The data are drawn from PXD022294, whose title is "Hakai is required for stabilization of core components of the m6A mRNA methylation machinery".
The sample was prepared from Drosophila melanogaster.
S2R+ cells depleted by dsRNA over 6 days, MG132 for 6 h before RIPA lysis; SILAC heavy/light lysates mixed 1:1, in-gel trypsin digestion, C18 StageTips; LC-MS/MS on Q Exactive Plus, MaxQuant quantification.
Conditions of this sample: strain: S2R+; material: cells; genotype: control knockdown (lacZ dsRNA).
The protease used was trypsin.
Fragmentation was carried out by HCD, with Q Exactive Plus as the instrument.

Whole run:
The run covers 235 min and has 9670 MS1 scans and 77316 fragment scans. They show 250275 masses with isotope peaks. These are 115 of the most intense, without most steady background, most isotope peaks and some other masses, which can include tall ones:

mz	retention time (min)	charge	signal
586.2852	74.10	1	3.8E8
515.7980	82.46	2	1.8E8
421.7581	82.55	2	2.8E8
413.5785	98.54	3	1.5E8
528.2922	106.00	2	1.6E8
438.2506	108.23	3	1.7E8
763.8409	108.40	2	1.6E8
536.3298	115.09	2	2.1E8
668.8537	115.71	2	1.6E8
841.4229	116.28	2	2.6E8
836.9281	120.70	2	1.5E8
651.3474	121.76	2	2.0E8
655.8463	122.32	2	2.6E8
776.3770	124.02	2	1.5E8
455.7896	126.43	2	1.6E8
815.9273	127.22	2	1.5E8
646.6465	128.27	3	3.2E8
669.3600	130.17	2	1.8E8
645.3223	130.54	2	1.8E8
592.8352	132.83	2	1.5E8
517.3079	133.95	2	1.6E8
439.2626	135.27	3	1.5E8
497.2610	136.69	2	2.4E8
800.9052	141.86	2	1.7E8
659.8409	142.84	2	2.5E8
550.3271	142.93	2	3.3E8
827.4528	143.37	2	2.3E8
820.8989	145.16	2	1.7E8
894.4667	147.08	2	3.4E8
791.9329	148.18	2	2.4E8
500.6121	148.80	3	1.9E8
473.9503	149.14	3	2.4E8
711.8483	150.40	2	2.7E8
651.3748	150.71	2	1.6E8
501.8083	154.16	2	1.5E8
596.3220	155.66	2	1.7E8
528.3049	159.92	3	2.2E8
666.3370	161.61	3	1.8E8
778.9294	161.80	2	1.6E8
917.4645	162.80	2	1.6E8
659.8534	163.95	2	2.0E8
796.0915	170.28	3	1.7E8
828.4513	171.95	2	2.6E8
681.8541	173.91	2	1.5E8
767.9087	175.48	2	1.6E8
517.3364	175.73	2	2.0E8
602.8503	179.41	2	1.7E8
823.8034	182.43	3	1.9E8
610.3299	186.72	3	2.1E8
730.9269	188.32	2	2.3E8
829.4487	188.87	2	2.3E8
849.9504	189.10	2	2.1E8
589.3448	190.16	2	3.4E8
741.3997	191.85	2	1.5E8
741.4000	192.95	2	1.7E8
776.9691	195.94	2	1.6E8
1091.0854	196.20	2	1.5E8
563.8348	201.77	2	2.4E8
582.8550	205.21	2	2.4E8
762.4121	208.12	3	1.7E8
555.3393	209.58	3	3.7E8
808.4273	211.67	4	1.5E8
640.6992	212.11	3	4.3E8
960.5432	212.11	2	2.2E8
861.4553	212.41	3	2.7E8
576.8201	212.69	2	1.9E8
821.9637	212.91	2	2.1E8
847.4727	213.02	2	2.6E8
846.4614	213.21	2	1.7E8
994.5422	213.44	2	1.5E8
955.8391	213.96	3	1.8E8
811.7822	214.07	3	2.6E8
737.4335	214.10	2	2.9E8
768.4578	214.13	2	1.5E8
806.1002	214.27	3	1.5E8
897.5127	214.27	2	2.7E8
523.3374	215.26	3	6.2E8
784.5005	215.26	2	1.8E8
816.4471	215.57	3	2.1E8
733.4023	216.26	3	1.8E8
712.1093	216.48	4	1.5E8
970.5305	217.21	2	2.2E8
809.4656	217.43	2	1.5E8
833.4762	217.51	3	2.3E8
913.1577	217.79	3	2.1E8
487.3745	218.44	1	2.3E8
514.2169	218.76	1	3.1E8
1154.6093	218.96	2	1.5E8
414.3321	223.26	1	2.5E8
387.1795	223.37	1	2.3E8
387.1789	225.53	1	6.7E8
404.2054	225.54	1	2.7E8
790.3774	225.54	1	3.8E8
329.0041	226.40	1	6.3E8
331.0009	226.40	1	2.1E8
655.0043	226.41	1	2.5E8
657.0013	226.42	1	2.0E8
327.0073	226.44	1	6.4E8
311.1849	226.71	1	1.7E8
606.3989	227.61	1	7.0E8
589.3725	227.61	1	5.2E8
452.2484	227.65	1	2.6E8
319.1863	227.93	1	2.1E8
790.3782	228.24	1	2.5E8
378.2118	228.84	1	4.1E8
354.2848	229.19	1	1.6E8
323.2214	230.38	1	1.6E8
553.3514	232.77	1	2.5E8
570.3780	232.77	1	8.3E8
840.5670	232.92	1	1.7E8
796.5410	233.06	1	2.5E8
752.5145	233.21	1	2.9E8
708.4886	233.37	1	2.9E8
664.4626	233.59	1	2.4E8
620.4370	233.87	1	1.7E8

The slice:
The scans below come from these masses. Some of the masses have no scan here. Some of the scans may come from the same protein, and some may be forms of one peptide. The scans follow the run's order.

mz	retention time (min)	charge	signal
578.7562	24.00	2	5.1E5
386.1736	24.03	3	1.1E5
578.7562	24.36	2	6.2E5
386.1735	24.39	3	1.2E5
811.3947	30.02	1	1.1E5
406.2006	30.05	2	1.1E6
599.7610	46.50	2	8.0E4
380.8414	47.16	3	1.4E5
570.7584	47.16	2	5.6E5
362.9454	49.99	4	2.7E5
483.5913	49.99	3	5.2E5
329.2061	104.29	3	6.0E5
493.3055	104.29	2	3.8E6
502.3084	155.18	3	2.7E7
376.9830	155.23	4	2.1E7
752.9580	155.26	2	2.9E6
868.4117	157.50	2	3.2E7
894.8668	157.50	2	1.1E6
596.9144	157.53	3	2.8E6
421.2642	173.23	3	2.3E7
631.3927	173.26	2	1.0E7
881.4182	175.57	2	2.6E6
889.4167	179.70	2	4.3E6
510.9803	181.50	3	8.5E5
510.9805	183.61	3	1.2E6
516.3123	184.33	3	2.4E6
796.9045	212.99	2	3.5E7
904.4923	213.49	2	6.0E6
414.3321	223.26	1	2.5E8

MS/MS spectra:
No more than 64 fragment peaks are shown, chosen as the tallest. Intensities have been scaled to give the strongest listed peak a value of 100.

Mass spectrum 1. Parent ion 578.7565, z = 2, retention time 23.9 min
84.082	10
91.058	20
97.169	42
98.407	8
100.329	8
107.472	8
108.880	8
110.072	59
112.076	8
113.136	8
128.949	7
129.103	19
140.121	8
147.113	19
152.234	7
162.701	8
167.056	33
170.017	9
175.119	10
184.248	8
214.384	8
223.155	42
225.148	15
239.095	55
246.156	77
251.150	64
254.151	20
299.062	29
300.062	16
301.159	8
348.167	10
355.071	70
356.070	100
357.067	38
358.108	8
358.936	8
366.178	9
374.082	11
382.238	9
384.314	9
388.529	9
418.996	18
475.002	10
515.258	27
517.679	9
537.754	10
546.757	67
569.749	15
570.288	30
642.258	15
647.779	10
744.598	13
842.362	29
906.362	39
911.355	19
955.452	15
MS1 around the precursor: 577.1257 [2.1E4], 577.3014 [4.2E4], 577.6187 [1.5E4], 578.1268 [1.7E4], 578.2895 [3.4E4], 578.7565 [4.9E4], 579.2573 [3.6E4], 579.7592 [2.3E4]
Identified fragments: {"y1": 175.119, "y2": 246.156, "y5": 515.258, "y8": 906.362, "b2": 251.150, "b3": 366.178, "b5": 642.258, "b8": 911.355, "y8-CH4SO": 842.362, "y9-CH4SO": 955.452, "b3-H2O": 348.167, "a2": 223.155, "precursor-CH4SO^2+": 546.757, "precursor-H2O^2+": 569.749, "immonium H": 110.072}
Likeliest peptide: HLDEM(ox)PGDAR 99%

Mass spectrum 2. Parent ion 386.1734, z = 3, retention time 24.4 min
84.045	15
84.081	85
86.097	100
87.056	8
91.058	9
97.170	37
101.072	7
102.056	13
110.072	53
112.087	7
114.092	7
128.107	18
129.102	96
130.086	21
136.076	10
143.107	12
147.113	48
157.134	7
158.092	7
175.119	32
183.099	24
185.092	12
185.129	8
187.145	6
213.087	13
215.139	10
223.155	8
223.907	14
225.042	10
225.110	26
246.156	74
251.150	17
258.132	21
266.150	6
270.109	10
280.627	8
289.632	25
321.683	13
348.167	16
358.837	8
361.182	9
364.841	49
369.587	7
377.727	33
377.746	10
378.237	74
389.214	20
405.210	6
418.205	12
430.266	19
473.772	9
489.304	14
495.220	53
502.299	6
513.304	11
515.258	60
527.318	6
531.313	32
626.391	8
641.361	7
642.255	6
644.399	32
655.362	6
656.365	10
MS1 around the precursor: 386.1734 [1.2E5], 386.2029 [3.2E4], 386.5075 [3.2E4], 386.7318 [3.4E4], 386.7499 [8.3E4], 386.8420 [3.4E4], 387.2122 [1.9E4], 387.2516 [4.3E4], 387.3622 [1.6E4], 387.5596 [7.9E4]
Same neutral mass as scan 1, at another charge. Shared peaks include that scan's b2, b5, y1, y2 and y5.
Identified fragments: {"y1": 175.119, "y2": 246.156, "y3": 361.182, "y4": 418.205, "y5": 515.258, "y5^2+": 258.132, "b2": 251.150, "b4": 495.220, "b5": 642.255, "y1-NH3": 158.092, "b3-H2O": 348.167, "a2": 223.155, "precursor-CH4SO^3+": 364.841, "internal PGD": 270.109, "immonium E-H2O": 84.045, "immonium L/I": 86.097, "immonium E": 102.056, "immonium H": 110.072, "immonium R-NH3": 112.087}
Likeliest peptide: HLDEM(ox)PGDAR 99%

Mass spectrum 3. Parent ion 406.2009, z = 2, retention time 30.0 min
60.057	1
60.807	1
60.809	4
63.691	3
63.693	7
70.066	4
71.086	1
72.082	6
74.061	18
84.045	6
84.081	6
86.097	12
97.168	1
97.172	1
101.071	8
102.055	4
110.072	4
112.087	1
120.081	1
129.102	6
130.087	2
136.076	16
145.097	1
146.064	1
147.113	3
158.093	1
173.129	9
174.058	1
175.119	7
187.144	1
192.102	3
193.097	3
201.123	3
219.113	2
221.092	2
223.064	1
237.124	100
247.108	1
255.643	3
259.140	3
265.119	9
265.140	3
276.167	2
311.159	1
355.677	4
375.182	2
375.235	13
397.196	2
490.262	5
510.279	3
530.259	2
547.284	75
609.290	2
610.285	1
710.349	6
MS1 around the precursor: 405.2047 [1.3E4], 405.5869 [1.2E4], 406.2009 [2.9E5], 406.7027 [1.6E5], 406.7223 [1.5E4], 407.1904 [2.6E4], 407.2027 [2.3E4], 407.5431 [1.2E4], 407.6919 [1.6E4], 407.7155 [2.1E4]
Identified fragments: {"y1": 175.119, "y2": 276.167, "y3": 375.235, "y4": 490.262, "y5": 547.284, "y6": 710.349, "y6^2+": 355.677, "b2": 265.119, "y1-NH3": 158.093, "y2-NH3": 259.140, "y5-NH3": 530.259, "y5-H2O^2+": 265.140, "b2-H2O": 247.108, "a1": 74.061, "a2": 237.124, "precursor-H2O^2+": 397.196, "internal VT-CO": 173.129, "internal YG-CO": 193.097, "internal VT": 201.123, "internal YG": 221.092, "immonium V": 72.082, "immonium R-NH3": 112.087, "immonium Y": 136.076}
Likeliest peptide: TYGDVTR 99%

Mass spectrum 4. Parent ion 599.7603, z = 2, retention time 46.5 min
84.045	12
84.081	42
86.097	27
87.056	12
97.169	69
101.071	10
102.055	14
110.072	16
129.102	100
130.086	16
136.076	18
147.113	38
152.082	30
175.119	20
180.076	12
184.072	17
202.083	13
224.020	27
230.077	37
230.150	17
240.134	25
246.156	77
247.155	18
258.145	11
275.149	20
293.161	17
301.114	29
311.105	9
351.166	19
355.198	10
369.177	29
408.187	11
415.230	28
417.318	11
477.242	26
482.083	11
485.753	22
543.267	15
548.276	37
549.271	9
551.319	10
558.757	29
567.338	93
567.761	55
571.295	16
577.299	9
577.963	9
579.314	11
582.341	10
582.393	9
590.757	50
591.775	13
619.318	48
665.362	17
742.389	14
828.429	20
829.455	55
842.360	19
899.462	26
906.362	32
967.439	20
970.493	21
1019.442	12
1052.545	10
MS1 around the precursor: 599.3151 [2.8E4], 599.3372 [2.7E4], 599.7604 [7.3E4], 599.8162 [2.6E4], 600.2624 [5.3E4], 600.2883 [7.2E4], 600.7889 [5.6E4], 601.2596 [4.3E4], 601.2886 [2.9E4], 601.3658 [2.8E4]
Against scan 1, this peptide measures about 42.01 Da heavier. Recurring here: scan 1's y1, y2 and y8. Shifted by that mass: scan 1's b2 to 293.161, b3 to 408.187.
Identified fragments: {"y1": 175.119, "y2": 246.156, "y8": 906.362, "y9": 1019.442, "b1": 180.076, "b2": 293.161, "b3": 408.187, "y8-CH4SO": 842.360, "b2-H2O": 275.149, "a1": 152.082, "precursor-CH4SO^2+": 567.761, "precursor-H2O^2+": 590.757, "immonium E-H2O": 84.045, "immonium L/I": 86.097, "immonium E": 102.055, "immonium H": 110.072}
Likeliest peptide: (ac)-HLDEM(ox)PGDAR 75%

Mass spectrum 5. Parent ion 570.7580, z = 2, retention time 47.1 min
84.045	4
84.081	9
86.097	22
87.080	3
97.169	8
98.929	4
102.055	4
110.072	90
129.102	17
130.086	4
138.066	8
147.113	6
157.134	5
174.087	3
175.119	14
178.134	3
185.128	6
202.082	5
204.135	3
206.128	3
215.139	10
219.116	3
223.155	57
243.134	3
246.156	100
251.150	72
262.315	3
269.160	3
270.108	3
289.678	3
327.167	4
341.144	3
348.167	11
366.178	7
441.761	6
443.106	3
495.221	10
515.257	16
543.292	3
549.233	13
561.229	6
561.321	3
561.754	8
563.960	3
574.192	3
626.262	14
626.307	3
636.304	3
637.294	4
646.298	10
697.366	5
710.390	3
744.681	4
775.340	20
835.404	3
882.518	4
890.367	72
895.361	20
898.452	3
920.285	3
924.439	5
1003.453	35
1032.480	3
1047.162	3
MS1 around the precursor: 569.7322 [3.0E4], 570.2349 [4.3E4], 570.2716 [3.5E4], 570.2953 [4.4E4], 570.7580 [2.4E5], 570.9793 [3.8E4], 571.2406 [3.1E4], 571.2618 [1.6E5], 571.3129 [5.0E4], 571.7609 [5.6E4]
Relative to scan 2, this peptide measures about 16.00 Da lighter. Shared peaks include that scan's b2, b4, y1, y2 and y5. Moved by the same mass: scan 2's b5 to 626.262.
Identified fragments: {"y1": 175.119, "y2": 246.156, "y5": 515.257, "y6": 646.298, "y7": 775.340, "y8": 890.367, "y9": 1003.453, "b2": 251.150, "b3": 366.178, "b4": 495.221, "b5": 626.262, "b8": 895.361, "b3-H2O": 348.167, "a2": 223.155, "precursor-H2O^2+": 561.754, "internal PGD": 270.108, "internal PGDA": 341.144, "immonium E-H2O": 84.045, "immonium L/I": 86.097, "immonium E": 102.055, "immonium H": 110.072}
Likeliest peptide: HLDEMPGDAR 99%

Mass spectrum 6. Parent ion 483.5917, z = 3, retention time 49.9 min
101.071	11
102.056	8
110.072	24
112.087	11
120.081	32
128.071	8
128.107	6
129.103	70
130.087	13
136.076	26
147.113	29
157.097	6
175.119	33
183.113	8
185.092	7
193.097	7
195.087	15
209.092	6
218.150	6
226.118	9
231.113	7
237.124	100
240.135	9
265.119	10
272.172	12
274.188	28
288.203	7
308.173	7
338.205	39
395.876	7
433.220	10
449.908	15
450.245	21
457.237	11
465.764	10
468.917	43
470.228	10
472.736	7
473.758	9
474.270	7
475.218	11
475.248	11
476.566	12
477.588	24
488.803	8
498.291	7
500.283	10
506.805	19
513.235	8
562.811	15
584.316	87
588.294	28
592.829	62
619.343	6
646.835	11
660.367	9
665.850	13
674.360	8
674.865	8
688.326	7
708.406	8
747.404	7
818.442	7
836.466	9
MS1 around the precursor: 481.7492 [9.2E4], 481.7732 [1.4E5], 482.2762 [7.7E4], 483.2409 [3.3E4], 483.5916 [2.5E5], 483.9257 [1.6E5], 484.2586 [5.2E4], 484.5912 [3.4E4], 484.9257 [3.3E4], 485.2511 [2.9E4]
Relative to scan 3, the neutral mass is about 637.37 Da heavier. Recurring here: that scan's b2 and y1. Moved by the same mass, divided by the ion's charge: scan 3's y6^2+ to 674.360 (y11^2+ here).
Identified fragments: {"y1": 175.119, "y2": 274.188, "y4": 500.283, "y8^2+": 506.805, "y10^2+": 592.829, "y11^2+": 674.360, "y11^3+": 449.908, "b2": 265.119, "b8^2+": 475.248, "b10^2+": 588.294, "y8-NH3^2+": 498.291, "y10-NH3^2+": 584.316, "y11-NH3^2+": 665.850, "a2": 237.124, "precursor-H2O^3+": 477.588, "immonium E": 102.056, "immonium R-NH3": 112.087, "immonium Y": 136.076, "y11^3+ M+1": 450.245, "y11^2+ M+1": 674.865}
Likeliest peptide: TYGDVTRRPEVR 99%

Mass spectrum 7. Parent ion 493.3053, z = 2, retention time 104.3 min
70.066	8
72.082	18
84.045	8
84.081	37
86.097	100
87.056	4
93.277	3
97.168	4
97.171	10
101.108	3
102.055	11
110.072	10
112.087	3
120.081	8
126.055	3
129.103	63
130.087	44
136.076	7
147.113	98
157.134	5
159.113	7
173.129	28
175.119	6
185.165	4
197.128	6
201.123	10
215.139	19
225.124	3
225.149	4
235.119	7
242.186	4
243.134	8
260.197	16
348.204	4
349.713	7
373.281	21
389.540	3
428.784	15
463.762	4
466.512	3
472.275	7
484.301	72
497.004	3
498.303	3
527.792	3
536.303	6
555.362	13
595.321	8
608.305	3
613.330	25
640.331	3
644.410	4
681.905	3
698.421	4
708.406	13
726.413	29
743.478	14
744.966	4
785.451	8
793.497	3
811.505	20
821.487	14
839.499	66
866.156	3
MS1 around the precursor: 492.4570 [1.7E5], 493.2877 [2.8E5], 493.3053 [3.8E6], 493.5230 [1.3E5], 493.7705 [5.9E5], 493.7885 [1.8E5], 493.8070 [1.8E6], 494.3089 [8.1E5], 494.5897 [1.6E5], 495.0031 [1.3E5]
Identified fragments: {"y1": 147.113, "y2": 260.197, "y3": 373.281, "y5": 644.410, "y6": 743.478, "y7^2+": 428.784, "b2": 243.134, "b4": 498.303, "b5": 613.330, "b6": 726.413, "b7": 839.499, "y1-H2O": 129.103, "y1-NH3": 130.087, "y2-H2O": 242.186, "b2-H2O": 225.124, "b5-H2O": 595.321, "b6-H2O": 708.406, "b7-H2O": 821.487, "a1": 102.055, "a2": 215.139, "a6": 698.421, "a7": 811.505, "precursor-H2O^2+": 484.301, "immonium V": 72.082, "immonium E-H2O": 84.045, "immonium K-NH3": 84.081, "immonium L/I": 86.097, "immonium K": 101.108, "immonium R-NH3": 112.087}
Likeliest peptide: ELVRDLLK 99%

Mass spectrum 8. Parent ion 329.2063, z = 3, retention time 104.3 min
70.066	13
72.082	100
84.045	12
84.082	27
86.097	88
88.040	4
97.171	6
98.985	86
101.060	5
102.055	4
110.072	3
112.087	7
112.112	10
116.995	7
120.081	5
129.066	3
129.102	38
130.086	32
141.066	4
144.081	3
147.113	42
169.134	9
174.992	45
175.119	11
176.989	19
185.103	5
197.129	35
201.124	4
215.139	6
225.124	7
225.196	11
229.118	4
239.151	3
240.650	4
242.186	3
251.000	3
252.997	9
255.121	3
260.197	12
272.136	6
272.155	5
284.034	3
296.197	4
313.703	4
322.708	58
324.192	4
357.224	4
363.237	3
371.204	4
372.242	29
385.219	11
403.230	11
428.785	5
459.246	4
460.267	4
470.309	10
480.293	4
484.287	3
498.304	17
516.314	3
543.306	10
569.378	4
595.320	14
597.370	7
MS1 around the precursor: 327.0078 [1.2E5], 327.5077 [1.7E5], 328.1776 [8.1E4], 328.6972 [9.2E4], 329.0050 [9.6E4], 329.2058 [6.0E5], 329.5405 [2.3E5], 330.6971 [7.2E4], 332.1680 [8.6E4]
The same neutral mass as scan 7, at another charge and at about the same time. Shared peaks include scan 7's b4, y1, y2 and y7^2+.
Identified fragments: {"y1": 147.113, "y2": 260.197, "y5^2+": 322.708, "y6^2+": 372.242, "y7^2+": 428.785, "b4": 498.304, "y1-H2O": 129.102, "y1-NH3": 130.086, "y2-H2O": 242.186, "y5-H2O^2+": 313.703, "y6-H2O^2+": 363.237, "b2-H2O": 225.124, "b3-H2O": 324.192, "b4-H2O": 480.293, "b4-H2O^2+": 240.650, "b5-H2O": 595.320, "a1": 102.055, "a2": 215.139, "a4": 470.309, "internal DL-CO": 201.124, "internal DL": 229.118, "internal RD": 272.136, "internal VRD": 371.204, "internal RDL": 385.219, "internal LVRD": 484.287, "immonium V": 72.082, "immonium E-H2O": 84.045, "immonium K-NH3": 84.082, "immonium L/I": 86.097, "immonium D": 88.040, "immonium R-NH3": 112.087}
Likeliest peptide: ELVRDLLK 99%

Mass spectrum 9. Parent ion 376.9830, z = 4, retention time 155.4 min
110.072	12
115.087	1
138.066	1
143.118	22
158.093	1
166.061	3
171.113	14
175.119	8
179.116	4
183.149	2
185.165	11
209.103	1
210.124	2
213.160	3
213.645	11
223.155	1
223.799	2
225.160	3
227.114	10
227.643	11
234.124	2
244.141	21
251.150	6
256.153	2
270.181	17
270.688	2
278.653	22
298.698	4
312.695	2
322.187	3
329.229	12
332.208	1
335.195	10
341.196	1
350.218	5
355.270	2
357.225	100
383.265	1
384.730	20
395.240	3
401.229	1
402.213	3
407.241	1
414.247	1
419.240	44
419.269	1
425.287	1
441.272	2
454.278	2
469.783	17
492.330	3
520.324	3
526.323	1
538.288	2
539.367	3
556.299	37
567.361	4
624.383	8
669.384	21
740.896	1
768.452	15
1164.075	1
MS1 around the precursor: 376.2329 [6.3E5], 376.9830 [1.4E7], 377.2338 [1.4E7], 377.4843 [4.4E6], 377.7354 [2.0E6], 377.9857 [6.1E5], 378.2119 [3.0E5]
Identified fragments: {"y1": 175.119, "y2": 322.187, "y3": 419.240, "y3^2+": 210.124, "y4": 556.299, "y4^2+": 278.653, "y5": 669.384, "y5^2+": 335.195, "y5^3+": 223.799, "y6": 768.452, "y6^2+": 384.730, "y7^2+": 441.272, "y8^2+": 469.783, "y9^2+": 526.323, "b2": 244.141, "b3": 357.225, "b3^2+": 179.116, "b4": 454.278, "b4^2+": 227.643, "b5": 567.361, "b6": 624.383, "b6^2+": 312.695, "y1-NH3": 158.093, "y3-H2O": 401.229, "y3-NH3": 402.213, "y4-H2O": 538.288, "b2-NH3": 227.114, "a3": 329.229, "a5": 539.367, "internal LG-CO": 143.118, "internal LG": 171.113, "internal IV-CO": 185.165, "internal IV": 213.160, "internal IH-CO": 223.155, "internal IH": 251.150, "internal GIV": 270.181, "internal VIH": 350.218, "internal LGIV": 383.265, "immonium H": 110.072}
Likeliest peptide: SRLPLGIVIHPFR 99%

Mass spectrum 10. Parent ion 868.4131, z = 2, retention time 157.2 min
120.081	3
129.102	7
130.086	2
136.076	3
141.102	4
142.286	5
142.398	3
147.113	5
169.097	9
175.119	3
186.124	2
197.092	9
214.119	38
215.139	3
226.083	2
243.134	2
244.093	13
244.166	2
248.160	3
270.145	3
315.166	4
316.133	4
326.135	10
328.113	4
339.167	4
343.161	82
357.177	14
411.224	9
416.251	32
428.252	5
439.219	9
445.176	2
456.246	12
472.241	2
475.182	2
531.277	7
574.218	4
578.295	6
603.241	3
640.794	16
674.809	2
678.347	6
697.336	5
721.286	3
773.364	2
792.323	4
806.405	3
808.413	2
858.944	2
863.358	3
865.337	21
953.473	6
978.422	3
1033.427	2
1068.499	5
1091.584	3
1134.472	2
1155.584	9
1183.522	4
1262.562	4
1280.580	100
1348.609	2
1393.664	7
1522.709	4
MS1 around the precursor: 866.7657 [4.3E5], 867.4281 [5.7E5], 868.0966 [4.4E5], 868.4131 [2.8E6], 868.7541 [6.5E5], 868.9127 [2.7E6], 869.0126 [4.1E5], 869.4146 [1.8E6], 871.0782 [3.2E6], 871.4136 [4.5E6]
Identified fragments: {"y1": 147.113, "y2": 248.160, "y4": 416.251, "y5": 531.277, "y6": 678.347, "y7": 806.405, "y8": 953.473, "y9": 1068.499, "y10": 1183.522, "y11": 1280.580, "y11^2+": 640.794, "y12": 1393.664, "y12^2+": 697.336, "y13": 1522.709, "b2": 214.119, "b3": 343.161, "b4": 456.246, "y1-H2O": 129.102, "y1-NH3": 130.086, "y11-H2O": 1262.562, "b2-NH3": 197.092, "b3-NH3": 326.135, "b4-NH3": 439.219, "a2": 186.124, "a3": 315.166, "a4": 428.252, "internal PA-CO": 141.102, "internal PA": 169.097, "internal EL-CO": 215.139, "internal NE-H2O": 226.083, "internal EL": 243.134, "internal NE": 244.093, "internal PAT": 270.145, "internal PDD": 328.113, "internal NEL-H2O": 339.167, "internal NEL": 357.177, "internal PDDF": 475.182, "internal PDDFQ": 603.241, "immonium F": 120.081}
Likeliest peptide: VNELPDDFQFDPATK 99%

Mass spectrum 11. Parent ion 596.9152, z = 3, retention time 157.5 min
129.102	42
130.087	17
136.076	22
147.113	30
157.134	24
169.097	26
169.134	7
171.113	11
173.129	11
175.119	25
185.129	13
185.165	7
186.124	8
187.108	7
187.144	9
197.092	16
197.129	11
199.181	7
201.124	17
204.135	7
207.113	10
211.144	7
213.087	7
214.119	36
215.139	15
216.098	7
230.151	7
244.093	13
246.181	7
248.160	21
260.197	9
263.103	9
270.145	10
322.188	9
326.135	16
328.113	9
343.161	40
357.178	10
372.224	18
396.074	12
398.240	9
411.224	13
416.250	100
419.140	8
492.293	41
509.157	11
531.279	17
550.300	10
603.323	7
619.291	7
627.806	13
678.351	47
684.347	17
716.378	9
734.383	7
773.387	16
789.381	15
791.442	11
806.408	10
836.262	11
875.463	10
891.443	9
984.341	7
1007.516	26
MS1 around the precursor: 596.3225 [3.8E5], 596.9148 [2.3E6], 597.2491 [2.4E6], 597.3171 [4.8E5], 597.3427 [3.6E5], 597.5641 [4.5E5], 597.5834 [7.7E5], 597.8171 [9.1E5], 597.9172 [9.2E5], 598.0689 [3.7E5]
Against scan 10, this peptide measures about 52.91 Da heavier. Recurring here: scan 10's b2, y1, y2, y4, y5, y6 and y7. Moved by the same mass: that scan's b3 to 396.074, b4 to 509.157.
Identified fragments: {"y1": 147.113, "y2": 248.160, "y4": 416.250, "y5": 531.279, "y6": 678.351, "y7": 806.408, "b2": 214.119, "b3": 396.074, "b4": 509.157, "b7": 836.262, "y1-H2O": 129.102, "y1-NH3": 130.087, "y2-H2O": 230.151, "y4-H2O": 398.240, "y7-NH3": 789.381, "b2-NH3": 197.092, "a2": 186.124, "internal PAT": 270.145, "internal PDD": 328.113}
Likeliest peptide: VNELPDDFQFDPATK with an iron(III) ion in place of three protons (+52.911 Da) (unlocalised) 90%

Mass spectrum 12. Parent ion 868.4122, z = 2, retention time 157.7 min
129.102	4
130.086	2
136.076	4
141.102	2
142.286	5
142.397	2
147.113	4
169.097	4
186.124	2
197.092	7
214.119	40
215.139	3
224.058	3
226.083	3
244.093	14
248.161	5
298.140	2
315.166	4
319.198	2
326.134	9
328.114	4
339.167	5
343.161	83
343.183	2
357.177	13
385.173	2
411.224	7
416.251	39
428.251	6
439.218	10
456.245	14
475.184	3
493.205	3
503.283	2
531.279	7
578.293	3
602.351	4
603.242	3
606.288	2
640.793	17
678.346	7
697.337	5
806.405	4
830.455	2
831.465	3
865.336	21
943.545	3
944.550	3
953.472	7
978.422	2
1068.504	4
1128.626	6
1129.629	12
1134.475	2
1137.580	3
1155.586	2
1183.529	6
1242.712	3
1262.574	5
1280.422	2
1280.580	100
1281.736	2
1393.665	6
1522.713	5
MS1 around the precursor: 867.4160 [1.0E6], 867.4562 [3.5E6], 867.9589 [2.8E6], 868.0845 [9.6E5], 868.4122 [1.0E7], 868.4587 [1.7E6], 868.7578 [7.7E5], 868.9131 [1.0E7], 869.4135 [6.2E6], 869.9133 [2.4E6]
Same precursor as scan 10 and at about the same time. Recurring here: scan 10's y8, y9, y10, y11, y11^2+, y12, y12^2+ and y13.
Identified fragments: {"y1": 147.113, "y2": 248.161, "y3": 319.198, "y4": 416.251, "y5": 531.279, "y6": 678.346, "y7": 806.405, "y8": 953.472, "y9": 1068.504, "y10": 1183.529, "y11": 1280.580, "y11^2+": 640.793, "y12": 1393.665, "y12^2+": 697.337, "y13": 1522.713, "b2": 214.119, "b3": 343.161, "b4": 456.245, "y1-H2O": 129.102, "y1-NH3": 130.086, "y11-H2O": 1262.574, "b2-NH3": 197.092, "b3-NH3": 326.134, "b4-NH3": 439.218, "a2": 186.124, "a3": 315.166, "a4": 428.251, "internal PA-CO": 141.102, "internal PA": 169.097, "internal NE-H2O": 226.083, "internal NE": 244.093, "internal PDD": 328.114, "internal NEL-H2O": 339.167, "internal NEL": 357.177, "internal DPAT": 385.173, "internal PDDF": 475.184, "internal PDDFQ": 603.242}
Likeliest peptide: VNELPDDFQFDPATK 99%
Probably mixed in: YSQNLGQLEVVQDLK (2+), giving b4 493.205, y4 503.283, y5 602.351, b5 606.288, y8 943.545, y10 1128.626

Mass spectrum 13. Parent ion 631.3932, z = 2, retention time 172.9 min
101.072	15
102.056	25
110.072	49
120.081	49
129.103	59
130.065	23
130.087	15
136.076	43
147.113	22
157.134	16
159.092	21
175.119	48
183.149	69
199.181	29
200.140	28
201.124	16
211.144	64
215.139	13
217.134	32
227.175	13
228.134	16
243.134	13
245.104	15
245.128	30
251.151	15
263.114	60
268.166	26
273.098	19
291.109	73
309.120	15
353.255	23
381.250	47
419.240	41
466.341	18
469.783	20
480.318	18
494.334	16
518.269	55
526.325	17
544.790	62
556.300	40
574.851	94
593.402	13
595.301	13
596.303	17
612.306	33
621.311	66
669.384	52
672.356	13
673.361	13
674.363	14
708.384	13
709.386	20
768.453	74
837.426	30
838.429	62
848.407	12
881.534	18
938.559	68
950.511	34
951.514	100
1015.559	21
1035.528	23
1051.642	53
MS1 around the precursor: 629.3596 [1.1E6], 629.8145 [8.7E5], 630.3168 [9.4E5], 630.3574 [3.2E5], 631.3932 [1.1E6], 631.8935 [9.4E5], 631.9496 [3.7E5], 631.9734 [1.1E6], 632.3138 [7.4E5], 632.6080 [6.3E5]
Relative to scan 9, this peptide measures about 243.13 Da lighter. Recurring here: that scan's y1, y3, y4, y5, y6, y8^2+ and y9^2+. Shifted by that mass: that scan's b4 to 211.144 (b2 here), b6 to 381.250 (b4 here).
Identified fragments: {"y1": 175.119, "y3": 419.240, "y4": 556.300, "y5": 669.384, "y6": 768.453, "y7": 881.534, "y8": 938.559, "y8^2+": 469.783, "y9": 1051.642, "y9^2+": 526.325, "y10^2+": 574.851, "b2": 211.144, "b4": 381.250, "b5": 494.334, "b6": 593.402, "a2": 183.149, "a4": 353.255, "a5": 466.341, "internal PLG": 268.166, "internal PLGIV": 480.318, "immonium H": 110.072, "immonium F": 120.081}
Likeliest peptide: LPLGIVIHPFR 99%

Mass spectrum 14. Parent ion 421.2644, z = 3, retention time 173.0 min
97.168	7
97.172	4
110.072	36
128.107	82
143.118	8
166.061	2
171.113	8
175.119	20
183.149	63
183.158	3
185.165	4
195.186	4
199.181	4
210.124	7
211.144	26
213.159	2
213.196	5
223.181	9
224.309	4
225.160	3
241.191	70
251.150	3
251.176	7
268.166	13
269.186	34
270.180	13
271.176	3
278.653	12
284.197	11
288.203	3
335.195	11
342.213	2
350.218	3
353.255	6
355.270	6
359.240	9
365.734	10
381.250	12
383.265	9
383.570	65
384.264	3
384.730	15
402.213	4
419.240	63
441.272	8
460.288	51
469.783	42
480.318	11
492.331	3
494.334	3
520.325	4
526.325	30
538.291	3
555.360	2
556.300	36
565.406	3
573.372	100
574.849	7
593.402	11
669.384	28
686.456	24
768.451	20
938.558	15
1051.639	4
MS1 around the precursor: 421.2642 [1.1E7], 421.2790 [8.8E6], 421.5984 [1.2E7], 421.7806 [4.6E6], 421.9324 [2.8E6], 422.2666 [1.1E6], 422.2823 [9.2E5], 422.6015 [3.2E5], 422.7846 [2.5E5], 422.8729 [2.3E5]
Same neutral mass as scan 13, at another charge and at about the same time. Shared peaks include scan 13's y4, y5, y6, y8, y8^2+, y9, y9^2+ and y10^2+.
Identified fragments: {"y1": 175.119, "y3": 419.240, "y3^2+": 210.124, "y4": 556.300, "y4^2+": 278.653, "y5": 669.384, "y5^2+": 335.195, "y6": 768.451, "y6^2+": 384.730, "y7^2+": 441.272, "y8": 938.558, "y8^2+": 469.783, "y9": 1051.639, "y9^2+": 526.325, "y10^2+": 574.849, "y10^3+": 383.570, "b2": 211.144, "b4": 381.250, "b5": 494.334, "b6": 593.402, "y3-NH3": 402.213, "y4-H2O": 538.291, "a2": 183.149, "a4": 353.255, "a6": 565.406, "internal LG-CO": 143.118, "internal LG": 171.113, "internal IV-CO": 185.165, "internal IV": 213.159, "internal IH": 251.150, "internal PLG": 268.166, "internal GIV": 270.180, "internal LGI": 284.197, "internal VIH": 350.218, "internal LGIV": 383.265, "internal PLGIV": 480.318, "immonium H": 110.072}
Likeliest peptide: LPLGIVIHPFR 99%

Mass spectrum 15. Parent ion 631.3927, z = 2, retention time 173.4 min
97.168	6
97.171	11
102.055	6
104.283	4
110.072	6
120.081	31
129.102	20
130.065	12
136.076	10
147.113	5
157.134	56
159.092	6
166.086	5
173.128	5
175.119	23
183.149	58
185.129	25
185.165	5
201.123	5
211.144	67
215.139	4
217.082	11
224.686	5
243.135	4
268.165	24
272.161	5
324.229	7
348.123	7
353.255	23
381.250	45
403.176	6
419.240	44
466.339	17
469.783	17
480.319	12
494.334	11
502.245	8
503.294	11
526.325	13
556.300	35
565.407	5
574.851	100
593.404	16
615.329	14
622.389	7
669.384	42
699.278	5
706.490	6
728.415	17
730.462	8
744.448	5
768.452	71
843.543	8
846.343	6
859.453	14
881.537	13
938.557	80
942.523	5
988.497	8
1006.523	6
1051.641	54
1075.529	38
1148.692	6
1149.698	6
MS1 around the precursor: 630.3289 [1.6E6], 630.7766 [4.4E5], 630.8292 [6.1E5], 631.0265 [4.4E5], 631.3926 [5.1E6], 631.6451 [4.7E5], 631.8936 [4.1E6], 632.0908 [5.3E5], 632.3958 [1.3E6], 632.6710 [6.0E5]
The same neutral mass as scan 14, in a different charge state and at about the same time. Recurring here: that scan's y4, y5, y6, y8, y8^2+, y9, y9^2+ and y10^2+.
Identified fragments: {"y1": 175.119, "y3": 419.240, "y4": 556.300, "y5": 669.384, "y6": 768.452, "y7": 881.537, "y8": 938.557, "y8^2+": 469.783, "y9": 1051.641, "y9^2+": 526.325, "y10": 1148.692, "y10^2+": 574.851, "b2": 211.144, "b3": 324.229, "b4": 381.250, "b5": 494.334, "b6": 593.404, "b7": 706.490, "b8": 843.543, "a2": 183.149, "a4": 353.255, "a5": 466.339, "a6": 565.407, "precursor-H2O^2+": 622.389, "internal PLG": 268.165, "internal PLGIV": 480.319, "immonium H": 110.072, "immonium F": 120.081, "y10 M+1": 1149.698}
Likeliest peptide: LPLGIVIHPFR 99%

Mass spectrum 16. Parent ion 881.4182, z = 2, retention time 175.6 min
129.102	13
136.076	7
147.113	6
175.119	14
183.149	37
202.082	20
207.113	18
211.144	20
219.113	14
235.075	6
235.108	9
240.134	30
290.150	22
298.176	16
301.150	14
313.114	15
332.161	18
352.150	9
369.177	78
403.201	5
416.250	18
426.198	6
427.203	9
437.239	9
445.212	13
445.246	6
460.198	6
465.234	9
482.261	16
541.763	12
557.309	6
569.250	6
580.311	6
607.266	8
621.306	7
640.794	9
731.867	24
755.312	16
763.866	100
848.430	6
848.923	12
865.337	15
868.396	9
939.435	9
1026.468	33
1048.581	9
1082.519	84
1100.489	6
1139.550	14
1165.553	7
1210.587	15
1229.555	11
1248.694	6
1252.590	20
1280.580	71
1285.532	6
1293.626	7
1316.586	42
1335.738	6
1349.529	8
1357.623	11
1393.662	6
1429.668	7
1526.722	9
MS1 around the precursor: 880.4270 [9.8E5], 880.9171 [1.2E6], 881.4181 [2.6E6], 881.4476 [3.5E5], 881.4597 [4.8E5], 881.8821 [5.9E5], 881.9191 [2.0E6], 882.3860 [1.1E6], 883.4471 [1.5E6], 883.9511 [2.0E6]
Identified fragments: {"y1": 147.113, "y4": 416.250, "y11": 1280.580, "y11^2+": 640.794, "y12": 1393.662, "b2": 240.134, "b3": 369.177, "b4": 482.261, "y1-H2O": 129.102, "b3-NH3": 352.150, "b4-NH3": 465.234}
Likeliest peptide: (+26)-VNELPDDFQFDPATK 35%

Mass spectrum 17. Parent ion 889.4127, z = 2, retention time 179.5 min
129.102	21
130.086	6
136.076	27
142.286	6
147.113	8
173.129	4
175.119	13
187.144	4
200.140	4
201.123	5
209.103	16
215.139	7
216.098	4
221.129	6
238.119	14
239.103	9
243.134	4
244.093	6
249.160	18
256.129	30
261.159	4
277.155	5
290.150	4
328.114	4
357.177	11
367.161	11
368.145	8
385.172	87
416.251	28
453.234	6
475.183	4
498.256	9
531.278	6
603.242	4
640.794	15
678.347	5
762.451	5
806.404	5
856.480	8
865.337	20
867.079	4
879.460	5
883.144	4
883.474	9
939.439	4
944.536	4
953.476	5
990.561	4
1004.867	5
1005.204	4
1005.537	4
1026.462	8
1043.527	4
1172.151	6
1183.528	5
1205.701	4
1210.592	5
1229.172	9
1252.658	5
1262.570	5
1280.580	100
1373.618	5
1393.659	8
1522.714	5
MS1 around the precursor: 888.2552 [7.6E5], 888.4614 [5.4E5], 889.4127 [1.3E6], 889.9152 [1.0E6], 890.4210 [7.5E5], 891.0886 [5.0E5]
Against scan 10, the neutral mass is about 42.00 Da heavier. Recurring here: scan 10's y6, y7, y8, y10, y11, y11^2+, y12 and y13. Moved by the same mass: scan 10's b4 to 498.256.
Identified fragments: {"y1": 147.113, "y4": 416.251, "y5": 531.278, "y6": 678.347, "y7": 806.404, "y8": 953.476, "y10": 1183.528, "y11": 1280.580, "y11^2+": 640.794, "y12": 1393.659, "y13": 1522.714, "b2": 256.129, "b3": 385.172, "b4": 498.256, "y1-H2O": 129.102, "y1-NH3": 130.086, "y11-H2O": 1262.570, "b2-H2O": 238.119, "b2-NH3": 239.103, "b3-H2O": 367.161, "b3-NH3": 368.145, "a3": 357.177, "internal EL-CO": 215.139, "internal NE-CO": 216.098, "internal EL": 243.134, "internal NE": 244.093, "internal PDD": 328.114, "internal PDDF": 475.183, "internal PDDFQ": 603.242}
Likeliest peptide: (ac)-VNELPDDFQFDPATK 65%

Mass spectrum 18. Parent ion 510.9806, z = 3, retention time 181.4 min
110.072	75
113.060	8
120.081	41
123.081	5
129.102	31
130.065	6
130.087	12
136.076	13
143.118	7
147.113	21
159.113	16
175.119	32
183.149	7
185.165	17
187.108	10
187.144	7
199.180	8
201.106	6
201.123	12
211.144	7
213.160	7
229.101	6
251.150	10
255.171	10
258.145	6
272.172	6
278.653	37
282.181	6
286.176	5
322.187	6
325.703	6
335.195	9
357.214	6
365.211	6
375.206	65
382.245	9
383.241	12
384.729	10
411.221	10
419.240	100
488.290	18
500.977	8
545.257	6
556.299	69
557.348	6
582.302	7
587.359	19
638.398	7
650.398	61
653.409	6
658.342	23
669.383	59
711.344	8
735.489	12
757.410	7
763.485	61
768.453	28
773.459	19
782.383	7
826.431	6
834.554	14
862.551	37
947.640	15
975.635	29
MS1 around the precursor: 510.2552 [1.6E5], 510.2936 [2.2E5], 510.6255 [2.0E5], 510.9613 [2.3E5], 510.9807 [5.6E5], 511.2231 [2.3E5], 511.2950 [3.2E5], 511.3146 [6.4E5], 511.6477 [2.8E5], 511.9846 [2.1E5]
Identified fragments: {"y1": 175.119, "y2": 322.187, "y3": 419.240, "y4": 556.299, "y4^2+": 278.653, "y5": 669.383, "y5^2+": 335.195, "y6": 768.453, "y6^2+": 384.729, "b3": 383.241, "b6": 650.398, "b6^2+": 325.703, "b7": 763.485, "b7^2+": 382.245, "b8": 862.551, "b9": 975.635, "a7": 735.489, "a8": 834.554, "a9": 947.640, "internal LP-CO": 183.149, "internal IV-CO": 185.165, "internal LP": 211.144, "internal IV": 213.160, "internal IH": 251.150, "immonium H": 110.072, "immonium F": 120.081}
Likeliest peptide: (+26)-SRLPLGIVIHPFR 45%

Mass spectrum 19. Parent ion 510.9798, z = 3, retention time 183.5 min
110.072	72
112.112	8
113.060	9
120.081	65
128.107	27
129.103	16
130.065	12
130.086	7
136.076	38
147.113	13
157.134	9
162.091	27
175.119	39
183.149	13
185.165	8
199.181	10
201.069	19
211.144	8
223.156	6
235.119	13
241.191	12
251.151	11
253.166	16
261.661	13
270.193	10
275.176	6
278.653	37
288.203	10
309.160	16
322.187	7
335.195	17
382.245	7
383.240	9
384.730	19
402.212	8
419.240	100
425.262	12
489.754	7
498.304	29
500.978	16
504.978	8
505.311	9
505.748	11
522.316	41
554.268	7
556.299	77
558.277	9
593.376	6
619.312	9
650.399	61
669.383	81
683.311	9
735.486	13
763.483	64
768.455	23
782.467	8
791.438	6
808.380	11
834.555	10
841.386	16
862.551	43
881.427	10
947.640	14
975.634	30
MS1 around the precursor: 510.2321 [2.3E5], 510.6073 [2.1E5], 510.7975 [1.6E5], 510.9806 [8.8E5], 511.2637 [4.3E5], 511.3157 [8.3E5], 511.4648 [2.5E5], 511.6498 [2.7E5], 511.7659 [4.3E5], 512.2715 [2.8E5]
Identified fragments: {"y1": 175.119, "y2": 322.187, "y3": 419.240, "y4": 556.299, "y4^2+": 278.653, "y5": 669.383, "y5^2+": 335.195, "y6": 768.455, "y6^2+": 384.730, "b3": 383.240, "b5": 593.376, "b6": 650.399, "b7": 763.483, "b7^2+": 382.245, "b8": 862.551, "b9": 975.634, "y3-NH3": 402.212, "a7": 735.486, "a8": 834.555, "a9": 947.640, "precursor-H2O^3+": 504.978, "internal LP-CO": 183.149, "internal LP": 211.144, "internal IH-CO": 223.156, "internal HP": 235.119, "internal IH": 251.151, "internal RL": 270.193, "immonium H": 110.072, "immonium F": 120.081, "precursor-H2O^3+ M+1": 505.311}
Likeliest peptide: (+26)-SRLPLGIVIHPFR 30%

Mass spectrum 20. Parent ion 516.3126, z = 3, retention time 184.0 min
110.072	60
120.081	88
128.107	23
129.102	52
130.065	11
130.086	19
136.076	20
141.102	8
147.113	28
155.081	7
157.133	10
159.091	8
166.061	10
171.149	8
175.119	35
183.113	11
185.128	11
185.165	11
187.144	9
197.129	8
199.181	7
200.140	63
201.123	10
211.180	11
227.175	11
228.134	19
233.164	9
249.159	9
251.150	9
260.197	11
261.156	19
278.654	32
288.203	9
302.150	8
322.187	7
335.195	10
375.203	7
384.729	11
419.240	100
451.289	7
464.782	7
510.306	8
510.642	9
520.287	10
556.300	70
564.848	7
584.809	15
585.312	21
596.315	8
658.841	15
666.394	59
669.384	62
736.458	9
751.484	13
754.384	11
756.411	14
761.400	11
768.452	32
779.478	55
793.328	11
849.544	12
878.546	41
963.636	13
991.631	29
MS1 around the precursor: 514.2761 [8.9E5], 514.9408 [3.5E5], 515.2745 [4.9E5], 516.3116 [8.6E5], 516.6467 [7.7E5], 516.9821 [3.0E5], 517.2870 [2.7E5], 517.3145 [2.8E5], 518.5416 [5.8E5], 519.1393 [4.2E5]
Identified fragments: no assignments
Likeliest peptide: not identified

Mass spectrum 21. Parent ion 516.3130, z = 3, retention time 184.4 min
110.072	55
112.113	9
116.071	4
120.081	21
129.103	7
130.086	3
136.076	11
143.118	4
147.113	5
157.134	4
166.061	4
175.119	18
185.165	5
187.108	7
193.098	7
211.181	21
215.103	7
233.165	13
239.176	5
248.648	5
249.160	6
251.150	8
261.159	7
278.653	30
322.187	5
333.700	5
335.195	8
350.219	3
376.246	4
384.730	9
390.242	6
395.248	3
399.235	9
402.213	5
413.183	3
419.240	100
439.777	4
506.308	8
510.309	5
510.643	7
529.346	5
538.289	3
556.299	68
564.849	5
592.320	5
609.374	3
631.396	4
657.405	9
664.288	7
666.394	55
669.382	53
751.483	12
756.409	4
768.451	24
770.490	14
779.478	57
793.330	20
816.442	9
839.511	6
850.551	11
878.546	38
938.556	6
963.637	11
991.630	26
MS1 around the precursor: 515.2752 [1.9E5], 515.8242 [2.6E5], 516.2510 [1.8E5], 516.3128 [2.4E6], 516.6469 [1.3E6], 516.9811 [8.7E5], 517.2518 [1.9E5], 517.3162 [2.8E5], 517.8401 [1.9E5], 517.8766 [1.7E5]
Identified fragments: {"y1": 175.119, "y2": 322.187, "y3": 419.240, "y4": 556.299, "y4^2+": 278.653, "y5": 669.382, "y5^2+": 335.195, "y6": 768.451, "y6^2+": 384.730, "y8": 938.556, "y11^2+": 631.396, "b3": 399.235, "b4^2+": 248.648, "b5": 609.374, "b6": 666.394, "b6^2+": 333.700, "b7": 779.478, "b7^2+": 390.242, "b8": 878.546, "b8^2+": 439.777, "b9": 991.630, "b10^2+": 564.849, "y3-NH3": 402.213, "y4-H2O": 538.289, "a7": 751.483, "a8": 850.551, "a9": 963.637, "precursor-H2O^3+": 510.309, "internal IH": 251.150, "internal VIH": 350.219, "immonium H": 110.072, "immonium F": 120.081, "precursor-H2O^3+ M+1": 510.643}
Likeliest peptide: (ac)-SRLPLGIVIHPFR 50%

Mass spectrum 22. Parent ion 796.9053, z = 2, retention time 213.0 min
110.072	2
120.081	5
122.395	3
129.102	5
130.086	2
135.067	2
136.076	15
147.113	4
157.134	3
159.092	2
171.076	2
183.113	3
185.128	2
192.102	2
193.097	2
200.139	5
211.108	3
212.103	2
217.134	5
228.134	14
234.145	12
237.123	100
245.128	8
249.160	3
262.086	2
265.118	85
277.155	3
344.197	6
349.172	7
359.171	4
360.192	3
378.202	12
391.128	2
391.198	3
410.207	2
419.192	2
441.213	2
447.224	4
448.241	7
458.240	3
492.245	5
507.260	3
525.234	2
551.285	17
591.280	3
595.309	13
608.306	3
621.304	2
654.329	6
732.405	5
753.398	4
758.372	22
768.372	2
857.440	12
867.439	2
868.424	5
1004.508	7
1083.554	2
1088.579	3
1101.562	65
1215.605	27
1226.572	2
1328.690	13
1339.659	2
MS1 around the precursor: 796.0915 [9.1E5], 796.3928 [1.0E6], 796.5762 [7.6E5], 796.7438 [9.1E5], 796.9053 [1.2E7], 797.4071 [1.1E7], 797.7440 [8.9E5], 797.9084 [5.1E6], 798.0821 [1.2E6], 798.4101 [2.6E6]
Identified fragments: {"y1": 147.113, "y2": 234.145, "y3": 349.172, "y4": 448.241, "y5": 595.309, "y6": 758.372, "y7": 857.440, "y8": 1004.508, "y9": 1101.562, "y9^2+": 551.285, "y10": 1215.605, "y10^2+": 608.306, "y11": 1328.690, "b2": 265.118, "b3": 378.202, "b4": 492.245, "y1-H2O": 129.102, "y1-NH3": 130.086, "y9-H2O": 1083.554, "b3-H2O": 360.192, "a2": 237.123, "internal IN-CO": 200.139, "internal NP": 212.103, "internal PF-CO": 217.134, "internal IN": 228.134, "internal PF": 245.128, "internal YI-CO": 249.160, "internal YI": 277.155, "internal PFV": 344.197, "internal NPF": 359.171, "internal YIN": 391.198, "internal FVY": 410.207, "internal NPFV": 458.240, "internal PFVY": 507.260, "internal YFVD": 525.234, "internal PFVYF": 654.329, "internal PFVYFV": 753.398, "immonium F": 120.081, "immonium Y": 136.076}
Likeliest peptide: TYINPFVYFVDSK 99%

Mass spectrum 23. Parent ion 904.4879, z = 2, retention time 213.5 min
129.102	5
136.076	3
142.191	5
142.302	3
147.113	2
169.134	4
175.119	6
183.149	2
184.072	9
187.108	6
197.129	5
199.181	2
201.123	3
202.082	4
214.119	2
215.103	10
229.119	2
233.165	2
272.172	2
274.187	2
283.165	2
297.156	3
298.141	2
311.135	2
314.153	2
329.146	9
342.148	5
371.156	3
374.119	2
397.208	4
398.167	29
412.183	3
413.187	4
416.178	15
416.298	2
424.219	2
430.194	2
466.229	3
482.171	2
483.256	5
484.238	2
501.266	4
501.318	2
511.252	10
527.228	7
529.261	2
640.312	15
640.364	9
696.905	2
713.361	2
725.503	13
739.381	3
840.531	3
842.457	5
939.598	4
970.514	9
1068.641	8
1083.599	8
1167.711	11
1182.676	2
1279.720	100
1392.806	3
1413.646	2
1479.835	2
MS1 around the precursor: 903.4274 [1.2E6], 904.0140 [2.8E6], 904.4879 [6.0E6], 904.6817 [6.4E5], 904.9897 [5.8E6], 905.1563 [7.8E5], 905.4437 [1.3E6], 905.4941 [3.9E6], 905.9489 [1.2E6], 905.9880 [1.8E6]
Identified fragments: {"y1": 175.119, "y2": 274.187, "y4": 501.318, "y6": 842.457, "y7": 970.514, "y8": 1083.599, "y9": 1182.676, "y10": 1279.720, "y10^2+": 640.364, "y11": 1392.806, "y11^2+": 696.905, "y12": 1479.835, "b2": 215.103, "b3": 329.146, "b4": 416.178, "b5": 529.261, "b3-H2O": 311.135, "b4-H2O": 398.167, "b5-H2O": 511.252, "a2": 187.108, "a5": 501.266, "internal PV-CO": 169.134, "internal NS-H2O": 184.072, "internal PV": 197.129, "internal SL": 201.123, "internal NS": 202.082, "internal VN": 214.119, "internal C(nem)I-CO": 314.153, "internal C(nem)I": 342.148}
Likeliest peptide: DVNSLPVIQC(nem)INIVR 99%

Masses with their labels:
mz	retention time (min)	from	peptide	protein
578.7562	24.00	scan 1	HLDEM(ox)PGDAR	Sec24AB
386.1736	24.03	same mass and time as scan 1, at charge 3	HLDEM(ox)PGDAR	Sec24AB
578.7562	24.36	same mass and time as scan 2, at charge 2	HLDEM(ox)PGDAR	Sec24AB
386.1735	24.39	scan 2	HLDEM(ox)PGDAR	Sec24AB
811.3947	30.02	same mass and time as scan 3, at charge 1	TYGDVTR	Sec24AB
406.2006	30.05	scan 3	TYGDVTR	Sec24AB
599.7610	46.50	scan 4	(ac)-HLDEM(ox)PGDAR (uncertain)	Sec24AB, if the peptide is right
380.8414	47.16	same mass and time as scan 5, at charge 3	HLDEMPGDAR	Sec24AB
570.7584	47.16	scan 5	HLDEMPGDAR	Sec24AB
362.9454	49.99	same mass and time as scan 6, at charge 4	TYGDVTRRPEVR	Sec24AB
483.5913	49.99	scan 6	TYGDVTRRPEVR	Sec24AB
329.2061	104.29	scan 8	ELVRDLLK	Sec24AB
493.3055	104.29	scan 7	ELVRDLLK	Sec24AB
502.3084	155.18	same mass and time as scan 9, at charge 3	SRLPLGIVIHPFR	Sec24AB
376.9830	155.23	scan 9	SRLPLGIVIHPFR	Sec24AB
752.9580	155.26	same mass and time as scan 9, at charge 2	SRLPLGIVIHPFR	Sec24AB
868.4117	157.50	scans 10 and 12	VNELPDDFQFDPATK	Sec24AB
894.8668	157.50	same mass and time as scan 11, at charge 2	VNELPDDFQFDPATK with an iron(III) ion in place of three protons (+52.911 Da); the site is not settled	Sec24AB
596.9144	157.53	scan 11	VNELPDDFQFDPATK with an iron(III) ion in place of three protons (+52.911 Da); the site is not settled	Sec24AB
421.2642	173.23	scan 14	LPLGIVIHPFR	Sec24AB
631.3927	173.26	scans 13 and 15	LPLGIVIHPFR	Sec24AB
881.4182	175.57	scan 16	(+26)-VNELPDDFQFDPATK (only a guess)	Sec24AB, if the peptide is right
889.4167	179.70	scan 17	(ac)-VNELPDDFQFDPATK (uncertain)	Sec24AB, if the peptide is right
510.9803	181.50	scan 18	(+26)-SRLPLGIVIHPFR (only a guess)	Sec24AB, if the peptide is right
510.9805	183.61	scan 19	(+26)-SRLPLGIVIHPFR (only a guess)	Sec24AB, if the peptide is right
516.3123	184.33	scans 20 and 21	(ac)-SRLPLGIVIHPFR (only a guess)	Sec24AB, if the peptide is right
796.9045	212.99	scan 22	TYINPFVYFVDSK	Sec24AB
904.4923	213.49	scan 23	DVNSLPVIQC(nem)INIVR	Sec24AB
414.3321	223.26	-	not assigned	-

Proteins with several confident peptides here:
- Scans 1, 2, 3, 5, 6, 7, 8, 9, 10, 11, 12, 13, 14, 15, 22 and 23: 9 peptides of Secretory 24AB, isoform A (Sec24AB, A1Z813). These scans cover residues 484-511, 517-529, 539-565, 613-622 and 674-681 of its 1184 residues. Scans 4, 16, 17, 18, 19 and 21 may belong here too.